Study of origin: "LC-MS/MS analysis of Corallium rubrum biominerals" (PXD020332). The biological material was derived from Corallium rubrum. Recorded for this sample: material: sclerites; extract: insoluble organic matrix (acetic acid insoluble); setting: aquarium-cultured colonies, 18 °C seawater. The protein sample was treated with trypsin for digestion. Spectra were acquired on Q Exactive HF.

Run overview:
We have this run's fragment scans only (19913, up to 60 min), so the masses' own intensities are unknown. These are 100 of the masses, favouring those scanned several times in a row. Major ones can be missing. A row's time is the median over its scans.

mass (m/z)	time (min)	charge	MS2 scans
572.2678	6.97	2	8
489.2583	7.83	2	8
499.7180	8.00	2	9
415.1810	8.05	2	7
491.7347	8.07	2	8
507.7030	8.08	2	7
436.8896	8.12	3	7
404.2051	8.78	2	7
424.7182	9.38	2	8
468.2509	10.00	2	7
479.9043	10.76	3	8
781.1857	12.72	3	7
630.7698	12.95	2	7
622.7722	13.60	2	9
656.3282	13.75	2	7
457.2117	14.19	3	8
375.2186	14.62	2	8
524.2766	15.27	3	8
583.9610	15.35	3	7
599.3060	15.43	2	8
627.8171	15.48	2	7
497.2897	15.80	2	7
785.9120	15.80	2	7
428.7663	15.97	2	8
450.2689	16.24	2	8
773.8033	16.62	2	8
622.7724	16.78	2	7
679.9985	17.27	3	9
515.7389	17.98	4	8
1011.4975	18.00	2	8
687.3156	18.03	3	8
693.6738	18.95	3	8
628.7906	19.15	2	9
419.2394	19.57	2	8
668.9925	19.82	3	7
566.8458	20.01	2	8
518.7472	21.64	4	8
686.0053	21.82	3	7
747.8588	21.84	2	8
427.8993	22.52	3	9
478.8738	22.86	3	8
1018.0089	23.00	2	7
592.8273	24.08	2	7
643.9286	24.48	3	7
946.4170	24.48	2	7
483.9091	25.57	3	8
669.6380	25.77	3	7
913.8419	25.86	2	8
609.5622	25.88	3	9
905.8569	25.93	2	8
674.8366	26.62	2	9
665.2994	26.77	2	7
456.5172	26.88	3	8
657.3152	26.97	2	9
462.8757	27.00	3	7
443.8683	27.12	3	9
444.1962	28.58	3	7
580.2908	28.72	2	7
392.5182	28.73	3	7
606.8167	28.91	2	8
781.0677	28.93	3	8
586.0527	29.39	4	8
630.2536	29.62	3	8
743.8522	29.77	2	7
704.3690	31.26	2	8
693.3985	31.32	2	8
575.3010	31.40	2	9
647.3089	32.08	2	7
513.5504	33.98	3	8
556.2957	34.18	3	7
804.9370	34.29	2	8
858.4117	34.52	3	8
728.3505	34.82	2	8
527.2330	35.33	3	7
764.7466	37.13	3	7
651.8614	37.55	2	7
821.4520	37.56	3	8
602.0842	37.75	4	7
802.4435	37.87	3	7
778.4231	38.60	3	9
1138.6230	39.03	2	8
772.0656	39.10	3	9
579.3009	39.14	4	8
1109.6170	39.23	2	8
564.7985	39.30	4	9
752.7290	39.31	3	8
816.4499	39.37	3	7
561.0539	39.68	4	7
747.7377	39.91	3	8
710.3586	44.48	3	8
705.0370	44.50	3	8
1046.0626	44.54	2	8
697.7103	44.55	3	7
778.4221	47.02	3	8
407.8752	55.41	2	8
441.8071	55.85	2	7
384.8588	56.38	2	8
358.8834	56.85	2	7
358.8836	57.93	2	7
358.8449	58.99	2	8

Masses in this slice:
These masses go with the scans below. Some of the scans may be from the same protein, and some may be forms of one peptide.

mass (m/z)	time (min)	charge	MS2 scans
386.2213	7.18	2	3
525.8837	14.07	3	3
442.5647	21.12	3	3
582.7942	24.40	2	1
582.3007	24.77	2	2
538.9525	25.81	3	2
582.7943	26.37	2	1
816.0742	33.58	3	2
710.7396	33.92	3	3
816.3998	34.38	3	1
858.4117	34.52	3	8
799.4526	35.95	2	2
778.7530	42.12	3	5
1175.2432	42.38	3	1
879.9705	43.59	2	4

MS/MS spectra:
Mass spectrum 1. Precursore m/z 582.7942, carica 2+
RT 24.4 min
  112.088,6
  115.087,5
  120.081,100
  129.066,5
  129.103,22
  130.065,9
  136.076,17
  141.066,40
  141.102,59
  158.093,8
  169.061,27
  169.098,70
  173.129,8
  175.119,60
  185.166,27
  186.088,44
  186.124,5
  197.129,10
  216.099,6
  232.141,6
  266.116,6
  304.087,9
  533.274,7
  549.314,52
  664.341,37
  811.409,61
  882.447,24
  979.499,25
What each peak is: 175.119 is y1 +R, 549.314 is y4 +NFL, 664.341 is y5 +N(+0.98), 811.409 is y6 +F, 882.447 is y7 +A, 979.499 is y8 +P, 186.088 is b2 +AN, 169.061 is b2-NH3, 266.116 is b3-NH3, 158.093 is a2, 141.102 is int(PA-CO), 169.098 is int(PA), 112.088 is imm(R-NH3), 120.081 is imm(F)
Possible sequences:
1. ANPAFN(+0.98)NFLR 95%
From: carbonic anhydrase (CA4, A0A1B0Y987, Corallium rubrum)

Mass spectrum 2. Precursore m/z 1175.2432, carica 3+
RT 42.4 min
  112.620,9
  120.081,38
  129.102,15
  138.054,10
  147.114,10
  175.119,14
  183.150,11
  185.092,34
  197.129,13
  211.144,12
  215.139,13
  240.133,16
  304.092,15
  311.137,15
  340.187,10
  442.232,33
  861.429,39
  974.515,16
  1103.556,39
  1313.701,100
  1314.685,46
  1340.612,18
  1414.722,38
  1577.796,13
What each peak is: 147.114 is y1 +K, 861.429 is y7, 974.515 is y8 +I, 1103.556 is y9 +E, 1313.701 is y11 +PI, 1414.722 is y12 +T, 1577.796 is y13 +Y, 129.102 is y1-H2O, 240.133 is b3-H2O, 442.232 is b5-H2O, 183.150 is int(PI-CO), 197.129 is int(LT-H2O), 211.144 is int(PI), 215.139 is int(LT), 311.137 is int(FY), 340.187 is int(PIE), 120.081 is imm(F)
Possible sequences:
1. GSLTTPPC(+57.02)FDHVTWTVFYTPIEISQEQIEK 60%
2. something else 40%
From: carbonic anhydrase (CA4, A0A1B0Y987, Corallium rubrum), if the peptide is right

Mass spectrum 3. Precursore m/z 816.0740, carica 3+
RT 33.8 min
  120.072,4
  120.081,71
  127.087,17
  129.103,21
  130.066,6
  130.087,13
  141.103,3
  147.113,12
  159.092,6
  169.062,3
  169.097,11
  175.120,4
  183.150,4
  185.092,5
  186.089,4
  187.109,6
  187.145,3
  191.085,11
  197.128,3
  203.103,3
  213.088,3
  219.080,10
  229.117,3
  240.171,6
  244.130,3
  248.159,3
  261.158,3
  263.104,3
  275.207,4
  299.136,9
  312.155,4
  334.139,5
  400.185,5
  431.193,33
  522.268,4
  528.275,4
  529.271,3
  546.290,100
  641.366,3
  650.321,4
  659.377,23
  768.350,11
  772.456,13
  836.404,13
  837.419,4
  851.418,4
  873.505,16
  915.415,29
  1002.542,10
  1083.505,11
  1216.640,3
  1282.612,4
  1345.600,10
What each peak is: 147.113 is y1 +K, 248.159 is y2 +T, 546.290 is y5 +PSN, 659.377 is y6 +L, 772.456 is y7 +L, 873.505 is y8 +T, 1002.542 is y9 +E, 1216.640 is y11 +DV, 219.080 is b2 +M(+15.99)A, 768.350 is b7, 915.415 is b8 +F, 1083.505 is b10 +PA, 1345.600 is b12 +FD, 129.103 is y1-H2O, 130.087 is y1-NH3, 528.275 is y5-H2O, 641.366 is y6-H2O, 851.418 is b8-CH4SO, 191.085 is a2, 141.103 is int(PA-CO), 169.097 is int(PA), 185.092 is int(PS), 186.089 is int(GQ), 229.117 is int(VE), 263.104 is int(FD), 299.136 is int(PSN), 334.139 is int(AFD), 400.185 is int(PSNT), 431.193 is int(PAFD), 120.081 is imm(F)
Possible sequences:
1. M(+15.99)AGQVHQFPAFDVETLLPSNTK 99%
From: carbonic anhydrase (CA4, A0A1B0Y987, Corallium rubrum)

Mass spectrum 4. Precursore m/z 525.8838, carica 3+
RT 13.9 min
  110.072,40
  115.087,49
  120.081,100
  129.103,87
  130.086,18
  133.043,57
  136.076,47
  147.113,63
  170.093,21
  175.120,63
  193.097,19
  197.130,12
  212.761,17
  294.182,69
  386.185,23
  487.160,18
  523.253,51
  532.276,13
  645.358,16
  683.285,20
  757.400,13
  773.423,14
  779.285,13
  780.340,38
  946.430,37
What each peak is: 147.113 is y1 +K, 294.182 is y2 +F, 523.253 is y5 +GGD, 683.285 is y6 +C(+57.02), 780.340 is y7 +P, 386.185 is b3 +FTH, 129.103 is y1-H2O, 130.086 is y1-NH3, 487.160 is int(PC(+57.02)GGD), 110.072 is imm(H), 120.081 is imm(F), 133.043 is imm(C(cam)), 136.076 is imm(Y)
Possible sequences:
1. FTHYSC(+57.02)PC(+57.02)GGDFK 99%
From: carbonic anhydrase (CA4, A0A1B0Y987, Corallium rubrum)

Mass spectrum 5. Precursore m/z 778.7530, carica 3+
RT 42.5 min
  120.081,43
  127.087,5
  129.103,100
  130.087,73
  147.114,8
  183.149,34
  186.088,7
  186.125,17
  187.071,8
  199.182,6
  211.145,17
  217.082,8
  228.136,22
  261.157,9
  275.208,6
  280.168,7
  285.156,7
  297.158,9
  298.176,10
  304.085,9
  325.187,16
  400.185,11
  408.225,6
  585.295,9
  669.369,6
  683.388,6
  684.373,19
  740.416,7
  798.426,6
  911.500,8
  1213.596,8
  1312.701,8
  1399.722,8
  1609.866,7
What each peak is: none made
Possible sequences: none found

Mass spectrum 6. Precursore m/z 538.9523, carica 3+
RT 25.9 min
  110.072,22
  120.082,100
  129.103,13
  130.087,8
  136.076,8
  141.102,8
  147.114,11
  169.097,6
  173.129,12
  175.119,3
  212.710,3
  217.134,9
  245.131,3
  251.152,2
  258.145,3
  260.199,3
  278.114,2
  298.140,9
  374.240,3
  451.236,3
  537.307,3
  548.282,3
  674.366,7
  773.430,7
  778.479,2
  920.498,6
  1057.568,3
What each peak is: 147.114 is y1 +K, 260.199 is y2 +I, 374.240 is y3 +N, 537.307 is y4 +Y, 674.366 is y5 +H, 773.430 is y6 +V, 920.498 is y7 +F, 1057.568 is y8 +H, 245.131 is b2 +FP, 129.103 is y1-H2O, 130.087 is y1-NH3, 217.134 is a2, 141.102 is int(PA-CO), 169.097 is int(PA), 251.152 is int(IH), 278.114 is int(YN), 298.140 is int(PAE), 451.236 is int(AEIH), 110.072 is imm(H), 120.082 is imm(F), 136.076 is imm(Y)
Possible sequences:
1. FPAEIHFVHYNIK 99%
From: carbonic anhydrase (CA4, A0A1B0Y987, Corallium rubrum)

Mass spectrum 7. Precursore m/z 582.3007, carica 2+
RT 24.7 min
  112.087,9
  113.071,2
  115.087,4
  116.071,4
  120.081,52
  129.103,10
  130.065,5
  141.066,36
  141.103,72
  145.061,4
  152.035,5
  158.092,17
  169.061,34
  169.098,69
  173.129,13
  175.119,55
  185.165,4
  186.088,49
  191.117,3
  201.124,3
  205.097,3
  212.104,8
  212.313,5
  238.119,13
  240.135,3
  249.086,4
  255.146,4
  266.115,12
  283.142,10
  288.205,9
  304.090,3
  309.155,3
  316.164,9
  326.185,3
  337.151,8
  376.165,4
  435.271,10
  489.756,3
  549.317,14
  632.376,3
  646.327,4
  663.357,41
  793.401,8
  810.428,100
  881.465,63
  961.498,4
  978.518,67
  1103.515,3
Compared with scan 1, this peptide measures about 0.99 Da lighter. Shared peaks include scan 1's b2, y1 and y4. Moved by the same mass: scan 1's y5 to 663.357, y6 to 810.428, y7 to 881.465, y8 to 978.518.
What each peak is: 175.119 is y1 +R, 288.205 is y2 +L, 435.271 is y3 +F, 549.317 is y4 +N, 663.357 is y5 +N, 810.428 is y6 +F, 881.465 is y7 +A, 978.518 is y8 +P, 186.088 is b2 +AN, 283.142 is b3 +P, 646.327 is y5-NH3, 793.401 is y6-NH3, 961.498 is y8-NH3, 169.061 is b2-NH3, 266.115 is b3-NH3, 337.151 is b4-NH3, 158.092 is a2, 255.146 is a3, 141.103 is int(PA-CO), 169.098 is int(PA), 212.104 is int(NP), 316.164 is int(PAF), 376.165 is int(FNN), 112.087 is imm(R-NH3), 120.081 is imm(F)
Possible sequences:
1. ANPAFNNFLR 99%
From: carbonic anhydrase (CA4, A0A1B0Y987, Corallium rubrum)

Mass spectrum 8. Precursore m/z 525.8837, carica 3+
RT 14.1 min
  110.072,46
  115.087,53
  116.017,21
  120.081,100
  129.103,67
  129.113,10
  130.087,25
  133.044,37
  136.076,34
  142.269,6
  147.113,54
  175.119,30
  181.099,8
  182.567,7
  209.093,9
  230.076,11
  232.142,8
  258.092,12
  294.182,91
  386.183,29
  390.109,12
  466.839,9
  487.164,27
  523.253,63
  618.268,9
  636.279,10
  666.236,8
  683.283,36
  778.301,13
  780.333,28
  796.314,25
The same precursor as scan 4 and at about the same time. Shared peaks include that scan's b3, y1, y2, y5, y6 and y7.
What each peak is: 147.113 is y1 +K, 294.182 is y2 +F, 523.253 is y5 +GGD, 683.283 is y6 +C(+57.02), 780.333 is y7 +P, 386.183 is b3 +FTH, 636.279 is b5 +YS, 796.314 is b6 +C(+57.02), 129.103 is y1-H2O, 130.087 is y1-NH3, 618.268 is b5-H2O, 778.301 is b6-H2O, 230.076 is int(GGD), 258.092 is int(C(+57.02)P), 390.109 is int(C(+57.02)GGD), 487.164 is int(PC(+57.02)GGD), 110.072 is imm(H), 120.081 is imm(F), 133.044 is imm(C(cam)), 136.076 is imm(Y)
Possible sequences:
1. FTHYSC(+57.02)PC(+57.02)GGDFK 99%
From: carbonic anhydrase (CA4, A0A1B0Y987, Corallium rubrum)

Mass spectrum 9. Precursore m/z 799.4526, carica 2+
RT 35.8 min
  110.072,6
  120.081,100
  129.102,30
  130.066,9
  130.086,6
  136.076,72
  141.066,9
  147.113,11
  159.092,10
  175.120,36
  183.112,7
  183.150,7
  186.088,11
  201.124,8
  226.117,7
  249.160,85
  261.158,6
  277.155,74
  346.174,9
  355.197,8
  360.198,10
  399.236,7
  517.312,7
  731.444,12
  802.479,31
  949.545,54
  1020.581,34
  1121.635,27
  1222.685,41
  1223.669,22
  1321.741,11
What each peak is: 175.120 is y1 +R, 517.312 is y4 +TLQ, 731.444 is y6 +TL, 802.479 is y7 +A, 949.545 is y8 +F, 1020.581 is y9 +A, 1121.635 is y10 +T, 1222.685 is y11 +T, 1321.741 is y12 +V, 277.155 is b2 +LY, 399.236 is y3-NH3, 249.160 is a2, 183.112 is int(VT-H2O), 201.124 is int(VT), 120.081 is imm(F), 136.076 is imm(Y)
Possible sequences:
1. LYVTTAFATLTLQR 99%
From: carbonic anhydrase (CA4, A0A1B0Y987, Corallium rubrum)

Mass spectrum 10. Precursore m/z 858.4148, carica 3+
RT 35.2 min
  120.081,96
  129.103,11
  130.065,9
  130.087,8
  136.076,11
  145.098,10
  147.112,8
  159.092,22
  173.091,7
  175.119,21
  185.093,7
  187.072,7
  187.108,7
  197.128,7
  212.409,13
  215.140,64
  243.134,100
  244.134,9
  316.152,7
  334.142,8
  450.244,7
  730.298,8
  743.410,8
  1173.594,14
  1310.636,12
What each peak is: none made
Possible sequences: no reliable match

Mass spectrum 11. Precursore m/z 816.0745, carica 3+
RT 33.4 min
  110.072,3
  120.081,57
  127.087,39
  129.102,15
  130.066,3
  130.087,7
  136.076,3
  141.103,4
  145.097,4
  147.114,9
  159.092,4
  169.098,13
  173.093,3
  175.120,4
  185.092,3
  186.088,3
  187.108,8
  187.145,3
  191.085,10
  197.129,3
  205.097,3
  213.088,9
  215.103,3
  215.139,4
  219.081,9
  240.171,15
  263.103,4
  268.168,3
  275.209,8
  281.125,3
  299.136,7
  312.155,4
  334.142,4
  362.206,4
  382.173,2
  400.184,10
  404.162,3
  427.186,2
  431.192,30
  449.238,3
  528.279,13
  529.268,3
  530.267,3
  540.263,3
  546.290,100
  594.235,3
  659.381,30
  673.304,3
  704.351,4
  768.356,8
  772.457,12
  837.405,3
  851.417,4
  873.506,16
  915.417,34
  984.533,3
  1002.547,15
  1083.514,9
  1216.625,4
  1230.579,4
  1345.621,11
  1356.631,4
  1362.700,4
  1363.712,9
Same precursor as scan 3 and at about the same time. The peaks in common include scan 3's b12, y1, y5, y6, y7, y8, y9 and y11.
What each peak is: 147.114 is y1 +K, 362.206 is y3 +NT, 449.238 is y4 +S, 546.290 is y5 +P, 659.381 is y6 +L, 772.457 is y7 +L, 873.506 is y8 +T, 1002.547 is y9 +E, 1216.625 is y11 +DV, 1363.712 is y12 +F, 219.081 is b2 +M(+15.99)A, 404.162 is b4 +GQ, 768.356 is b7 +VHQ, 915.417 is b8 +F, 1083.514 is b10 +PA, 1230.579 is b11 +F, 1345.621 is b12 +D, 673.304 is b12++, 129.102 is y1-H2O, 130.087 is y1-NH3, 173.093 is y3-NH3++, 528.279 is y5-H2O, 529.268 is y5-NH3, 984.533 is y9-H2O, 704.351 is b7-CH4SO, 851.417 is b8-CH4SO, 191.085 is a2, 141.103 is int(PA-CO), 169.098 is int(PA), 185.092 is int(PS), 186.088 is int(GQ), 187.108 is int(DV-CO), 187.145 is int(TL-CO), 197.129 is int(TL-H2O), 215.103 is int(DV), 215.139 is int(TL), 263.103 is int(FD), 281.125 is int(PSN-H2O), 299.136 is int(PSN), 334.142 is int(AFD), 400.184 is int(PSNT), 431.192 is int(PAFD), 530.267 is int(PAFDV), 110.072 is imm(H), 120.081 is imm(F)
Possible sequences:
1. M(+15.99)AGQVHQFPAFDVETLLPSNTK 99%
From: carbonic anhydrase (CA4, A0A1B0Y987, Corallium rubrum)

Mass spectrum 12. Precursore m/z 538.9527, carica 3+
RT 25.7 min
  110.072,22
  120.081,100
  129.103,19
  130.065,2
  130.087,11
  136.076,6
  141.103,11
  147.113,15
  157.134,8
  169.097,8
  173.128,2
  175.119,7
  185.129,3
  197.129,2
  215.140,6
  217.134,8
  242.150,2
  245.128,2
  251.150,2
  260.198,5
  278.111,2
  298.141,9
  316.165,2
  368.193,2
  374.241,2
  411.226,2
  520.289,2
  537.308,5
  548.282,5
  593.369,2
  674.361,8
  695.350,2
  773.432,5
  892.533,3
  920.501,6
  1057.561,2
The same precursor as scan 6 and at about the same time. Shared peaks include that scan's y1, y2, y3, y4, y5, y6, y7 and y8.
What each peak is: 147.113 is y1 +K, 260.198 is y2 +I, 374.241 is y3 +N, 537.308 is y4 +Y, 674.361 is y5 +H, 773.432 is y6 +V, 920.501 is y7 +F, 1057.561 is y8 +H, 245.128 is b2 +FP, 316.165 is b3 +A, 695.350 is b6 +EIH, 129.103 is y1-H2O, 130.087 is y1-NH3, 217.134 is a2, 141.103 is int(PA-CO), 169.097 is int(PA), 251.150 is int(IH), 298.141 is int(PAE), 411.226 is int(PAEI), 548.282 is int(PAEIH), 110.072 is imm(H), 120.081 is imm(F), 136.076 is imm(Y)
Possible sequences:
1. FPAEIHFVHYNIK 99%
From: carbonic anhydrase (CA4, A0A1B0Y987, Corallium rubrum)

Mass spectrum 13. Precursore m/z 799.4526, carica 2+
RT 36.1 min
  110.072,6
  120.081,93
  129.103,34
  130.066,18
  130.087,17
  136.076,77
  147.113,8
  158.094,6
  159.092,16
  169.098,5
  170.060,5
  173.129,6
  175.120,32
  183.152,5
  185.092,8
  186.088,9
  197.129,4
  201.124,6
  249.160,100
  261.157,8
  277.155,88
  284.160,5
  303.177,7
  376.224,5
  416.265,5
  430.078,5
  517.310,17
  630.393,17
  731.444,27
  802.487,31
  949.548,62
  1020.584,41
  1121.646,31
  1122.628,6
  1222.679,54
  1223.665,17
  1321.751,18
The same precursor as scan 9 and at about the same time. The peaks in common include scan 9's y4, y6, y7, y8, y9, y10, y11 and y12.
What each peak is: 175.120 is y1 +R, 303.177 is y2 +Q, 416.265 is y3 +L, 517.310 is y4 +T, 630.393 is y5 +L, 731.444 is y6 +T, 802.487 is y7 +A, 949.548 is y8 +F, 1020.584 is y9 +A, 1121.646 is y10 +T, 1222.679 is y11 +T, 1321.751 is y12 +V, 277.155 is b2 +LY, 376.224 is b3 +V, 158.094 is y1-NH3, 249.160 is a2, 173.129 is int(VT-CO), 201.124 is int(VT), 120.081 is imm(F), 136.076 is imm(Y)
Possible sequences:
1. LYVTTAFATLTLQR 99%
From: carbonic anhydrase (CA4, A0A1B0Y987, Corallium rubrum)

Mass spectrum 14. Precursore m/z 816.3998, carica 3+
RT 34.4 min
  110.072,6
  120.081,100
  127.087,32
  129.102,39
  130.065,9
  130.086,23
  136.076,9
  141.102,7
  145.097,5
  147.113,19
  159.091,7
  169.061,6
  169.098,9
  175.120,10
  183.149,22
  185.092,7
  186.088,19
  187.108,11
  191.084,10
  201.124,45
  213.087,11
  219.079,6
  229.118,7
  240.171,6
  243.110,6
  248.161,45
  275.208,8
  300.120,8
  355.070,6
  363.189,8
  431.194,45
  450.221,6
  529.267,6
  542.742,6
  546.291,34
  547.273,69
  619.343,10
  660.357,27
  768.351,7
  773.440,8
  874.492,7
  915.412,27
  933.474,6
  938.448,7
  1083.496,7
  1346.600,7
Compared with scan 11, the neutral mass is about 0.98 Da heavier. The peaks in common include scan 11's b2, b7, b8, b10 and y1. Moved by the same mass: scan 11's y3 to 363.189, y4 to 450.221, y5 to 547.273, y6 to 660.357, y7 to 773.440.
What each peak is: 147.113 is y1 +K, 248.161 is y2 +T, 363.189 is y3 +N(+0.98), 450.221 is y4 +S, 547.273 is y5 +P, 660.357 is y6 +L, 773.440 is y7 +L, 874.492 is y8 +T, 219.079 is b2 +M(+15.99)A, 768.351 is b7, 915.412 is b8 +F, 1083.496 is b10 +PA, 129.102 is y1-H2O, 130.086 is y1-NH3, 529.267 is y5-H2O, 191.084 is a2, 141.102 is int(PA-CO), 169.098 is int(PA), 185.092 is int(PS), 186.088 is int(GQ), 201.124 is int(VE-CO), 229.118 is int(VE), 300.120 is int(PSN(+0.98)), 431.194 is int(PAFD), 110.072 is imm(H), 120.081 is imm(F)
Possible sequences:
1. M(+15.99)AGQVHQFPAFDVETLLPSN(+0.98)TK 95%
2. MAGQVH(+15.99)QFPAFDVETLLPSN(+0.98)TK 5%
The peaks do not settle the modification site.
From: carbonic anhydrase (CA4, A0A1B0Y987, Corallium rubrum)

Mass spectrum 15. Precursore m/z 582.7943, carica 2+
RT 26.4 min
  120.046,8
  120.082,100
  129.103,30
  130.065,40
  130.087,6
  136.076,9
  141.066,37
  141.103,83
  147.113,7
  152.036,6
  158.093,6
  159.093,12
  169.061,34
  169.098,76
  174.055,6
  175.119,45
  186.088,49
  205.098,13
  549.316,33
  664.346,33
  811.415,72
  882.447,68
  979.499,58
Same precursor as scan 1, but 2 min later. Shared peaks include scan 1's b2, y1, y4, y5, y6, y7 and y8.
What each peak is: 175.119 is y1 +R, 549.316 is y4 +NFL, 664.346 is y5 +N(+0.98), 811.415 is y6 +F, 882.447 is y7 +A, 979.499 is y8 +P, 186.088 is b2 +AN, 169.061 is b2-NH3, 158.093 is a2, 141.103 is int(PA-CO), 169.098 is int(PA), 120.082 is imm(F)
Possible sequences:
1. ANPAFN(+0.98)NFLR 98%
From: carbonic anhydrase (CA4, A0A1B0Y987, Corallium rubrum)

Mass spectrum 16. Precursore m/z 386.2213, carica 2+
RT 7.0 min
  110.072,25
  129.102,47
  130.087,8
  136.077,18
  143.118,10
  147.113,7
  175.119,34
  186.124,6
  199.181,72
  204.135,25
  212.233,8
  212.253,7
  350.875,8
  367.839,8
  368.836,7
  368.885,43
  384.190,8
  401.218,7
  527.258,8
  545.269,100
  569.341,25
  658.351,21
What each peak is: 545.269 is y5, 658.351 is y6 +L, 527.258 is y5-H2O, 199.181 is a2
Possible sequences:
1. ILDPRGT 90%
From: Pigment epithelium-derived factor (SERPINF1, Q95121, Bos taurus), a common contaminant

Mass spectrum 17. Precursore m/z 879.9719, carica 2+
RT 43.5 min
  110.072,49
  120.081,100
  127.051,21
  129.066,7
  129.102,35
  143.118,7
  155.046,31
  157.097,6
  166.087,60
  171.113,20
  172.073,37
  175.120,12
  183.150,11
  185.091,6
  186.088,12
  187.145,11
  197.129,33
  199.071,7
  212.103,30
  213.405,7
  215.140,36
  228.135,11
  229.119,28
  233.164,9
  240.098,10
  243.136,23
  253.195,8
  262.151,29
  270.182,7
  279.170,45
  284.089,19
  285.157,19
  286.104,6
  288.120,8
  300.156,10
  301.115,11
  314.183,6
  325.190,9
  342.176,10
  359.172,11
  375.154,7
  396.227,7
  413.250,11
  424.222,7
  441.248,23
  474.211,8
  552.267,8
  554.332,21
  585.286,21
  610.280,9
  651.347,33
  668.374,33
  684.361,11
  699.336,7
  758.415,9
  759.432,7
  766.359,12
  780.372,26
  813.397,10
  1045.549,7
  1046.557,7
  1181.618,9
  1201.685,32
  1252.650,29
What each peak is: none made
Possible sequences: none found

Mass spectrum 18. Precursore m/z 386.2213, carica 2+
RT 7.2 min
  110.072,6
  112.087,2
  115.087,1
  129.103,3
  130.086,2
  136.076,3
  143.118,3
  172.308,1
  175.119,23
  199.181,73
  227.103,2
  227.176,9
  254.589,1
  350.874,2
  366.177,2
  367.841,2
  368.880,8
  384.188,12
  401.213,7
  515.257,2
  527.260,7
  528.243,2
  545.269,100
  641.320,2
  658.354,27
What each peak is: 545.269 is y5, 658.354 is y6 +L, 227.176 is b2 +IL, 527.260 is y5-H2O, 528.243 is y5-NH3, 641.320 is y6-NH3, 199.181 is a2, 112.087 is imm(R-NH3)
Possible sequences:
1. ILDPRGT 85%
2. something else 15%
From: Pigment epithelium-derived factor (SERPINF1, Q95121, Bos taurus), a common contaminant

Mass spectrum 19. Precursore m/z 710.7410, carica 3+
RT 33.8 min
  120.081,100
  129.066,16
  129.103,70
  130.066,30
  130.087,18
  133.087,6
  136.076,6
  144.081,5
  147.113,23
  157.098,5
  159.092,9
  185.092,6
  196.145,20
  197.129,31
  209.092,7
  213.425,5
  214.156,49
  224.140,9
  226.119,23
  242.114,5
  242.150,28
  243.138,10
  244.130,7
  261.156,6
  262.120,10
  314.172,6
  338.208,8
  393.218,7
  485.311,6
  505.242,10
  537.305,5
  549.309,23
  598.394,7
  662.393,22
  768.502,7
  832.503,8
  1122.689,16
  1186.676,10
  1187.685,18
What each peak is: 147.113 is y1 +K, 393.218 is y3 +M(+15.99)V, 549.309 is y5 +GV, 662.393 is y6 +L, 832.503 is y8 +AV, 242.150 is b2 +QL, 129.103 is y1-H2O, 130.087 is y1-NH3, 485.311 is y5-CH4SO, 598.394 is y6-CH4SO, 768.502 is y8-CH4SO, 1122.689 is y12-CH4SO, 224.140 is b2-H2O, 338.208 is b3-NH3, 537.305 is b5-H2O, 214.156 is a2, 157.098 is int(GV), 185.092 is int(PS), 242.114 is int(PSG), 262.120 is int(FN), 314.172 is int(LEA), 120.081 is imm(F)
Possible sequences:
1. QLLEAFNKPSGLAVLGVM(+15.99)VK 90%
From: carbonic anhydrase (CA4, A0A1B0Y987, Corallium rubrum)

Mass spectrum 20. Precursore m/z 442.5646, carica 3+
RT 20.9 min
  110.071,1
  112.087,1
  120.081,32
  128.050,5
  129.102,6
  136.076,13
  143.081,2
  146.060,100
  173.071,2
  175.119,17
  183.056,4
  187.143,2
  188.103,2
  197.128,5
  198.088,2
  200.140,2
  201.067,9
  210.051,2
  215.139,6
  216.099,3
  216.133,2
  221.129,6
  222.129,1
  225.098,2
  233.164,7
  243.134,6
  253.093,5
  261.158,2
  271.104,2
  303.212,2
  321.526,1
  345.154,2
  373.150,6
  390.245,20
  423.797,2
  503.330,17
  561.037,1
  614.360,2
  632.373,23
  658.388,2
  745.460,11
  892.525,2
What each peak is: none made
Possible sequences: no confident match

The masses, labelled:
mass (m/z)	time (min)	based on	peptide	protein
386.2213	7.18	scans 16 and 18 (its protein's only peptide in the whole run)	ILDPRGT	SERPINF1 of Bos taurus, a contaminant (rests on one peptide)
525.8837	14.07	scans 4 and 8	FTHYSC(+57.02)PC(+57.02)GGDFK	CA4
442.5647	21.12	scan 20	unknown	-
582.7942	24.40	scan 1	ANPAFN(+0.98)NFLR	CA4
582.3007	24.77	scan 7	ANPAFNNFLR	CA4
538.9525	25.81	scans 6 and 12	FPAEIHFVHYNIK	CA4
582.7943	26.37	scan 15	ANPAFN(+0.98)NFLR	CA4
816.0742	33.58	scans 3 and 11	M(+15.99)AGQVHQFPAFDVETLLPSNTK	CA4
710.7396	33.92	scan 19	QLLEAFNKPSGLAVLGVM(+15.99)VK	CA4
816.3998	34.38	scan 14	M(+15.99)AGQVHQFPAFDVETLLPSN(+0.98)TK (site uncertain)	CA4
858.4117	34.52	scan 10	unknown	-
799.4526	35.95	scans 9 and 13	LYVTTAFATLTLQR	CA4
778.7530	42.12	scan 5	unknown	-
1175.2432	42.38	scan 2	GSLTTPPC(+57.02)FDHVTWTVFYTPIEISQEQIEK (uncertain)	CA4, if the peptide is right
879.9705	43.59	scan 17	unknown	-

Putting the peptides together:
- Scans 1, 3, 4, 6, 7, 8, 9, 11, 12, 13, 14, 15 and 19: 6 peptides of carbonic anhydrase (CA4, A0A1B0Y987, Corallium rubrum). These scans cover residues 71-83, 93-106, 136-148, 151-170, 174-183 and 190-211 of its 284 residues. Scan 2 may belong here too.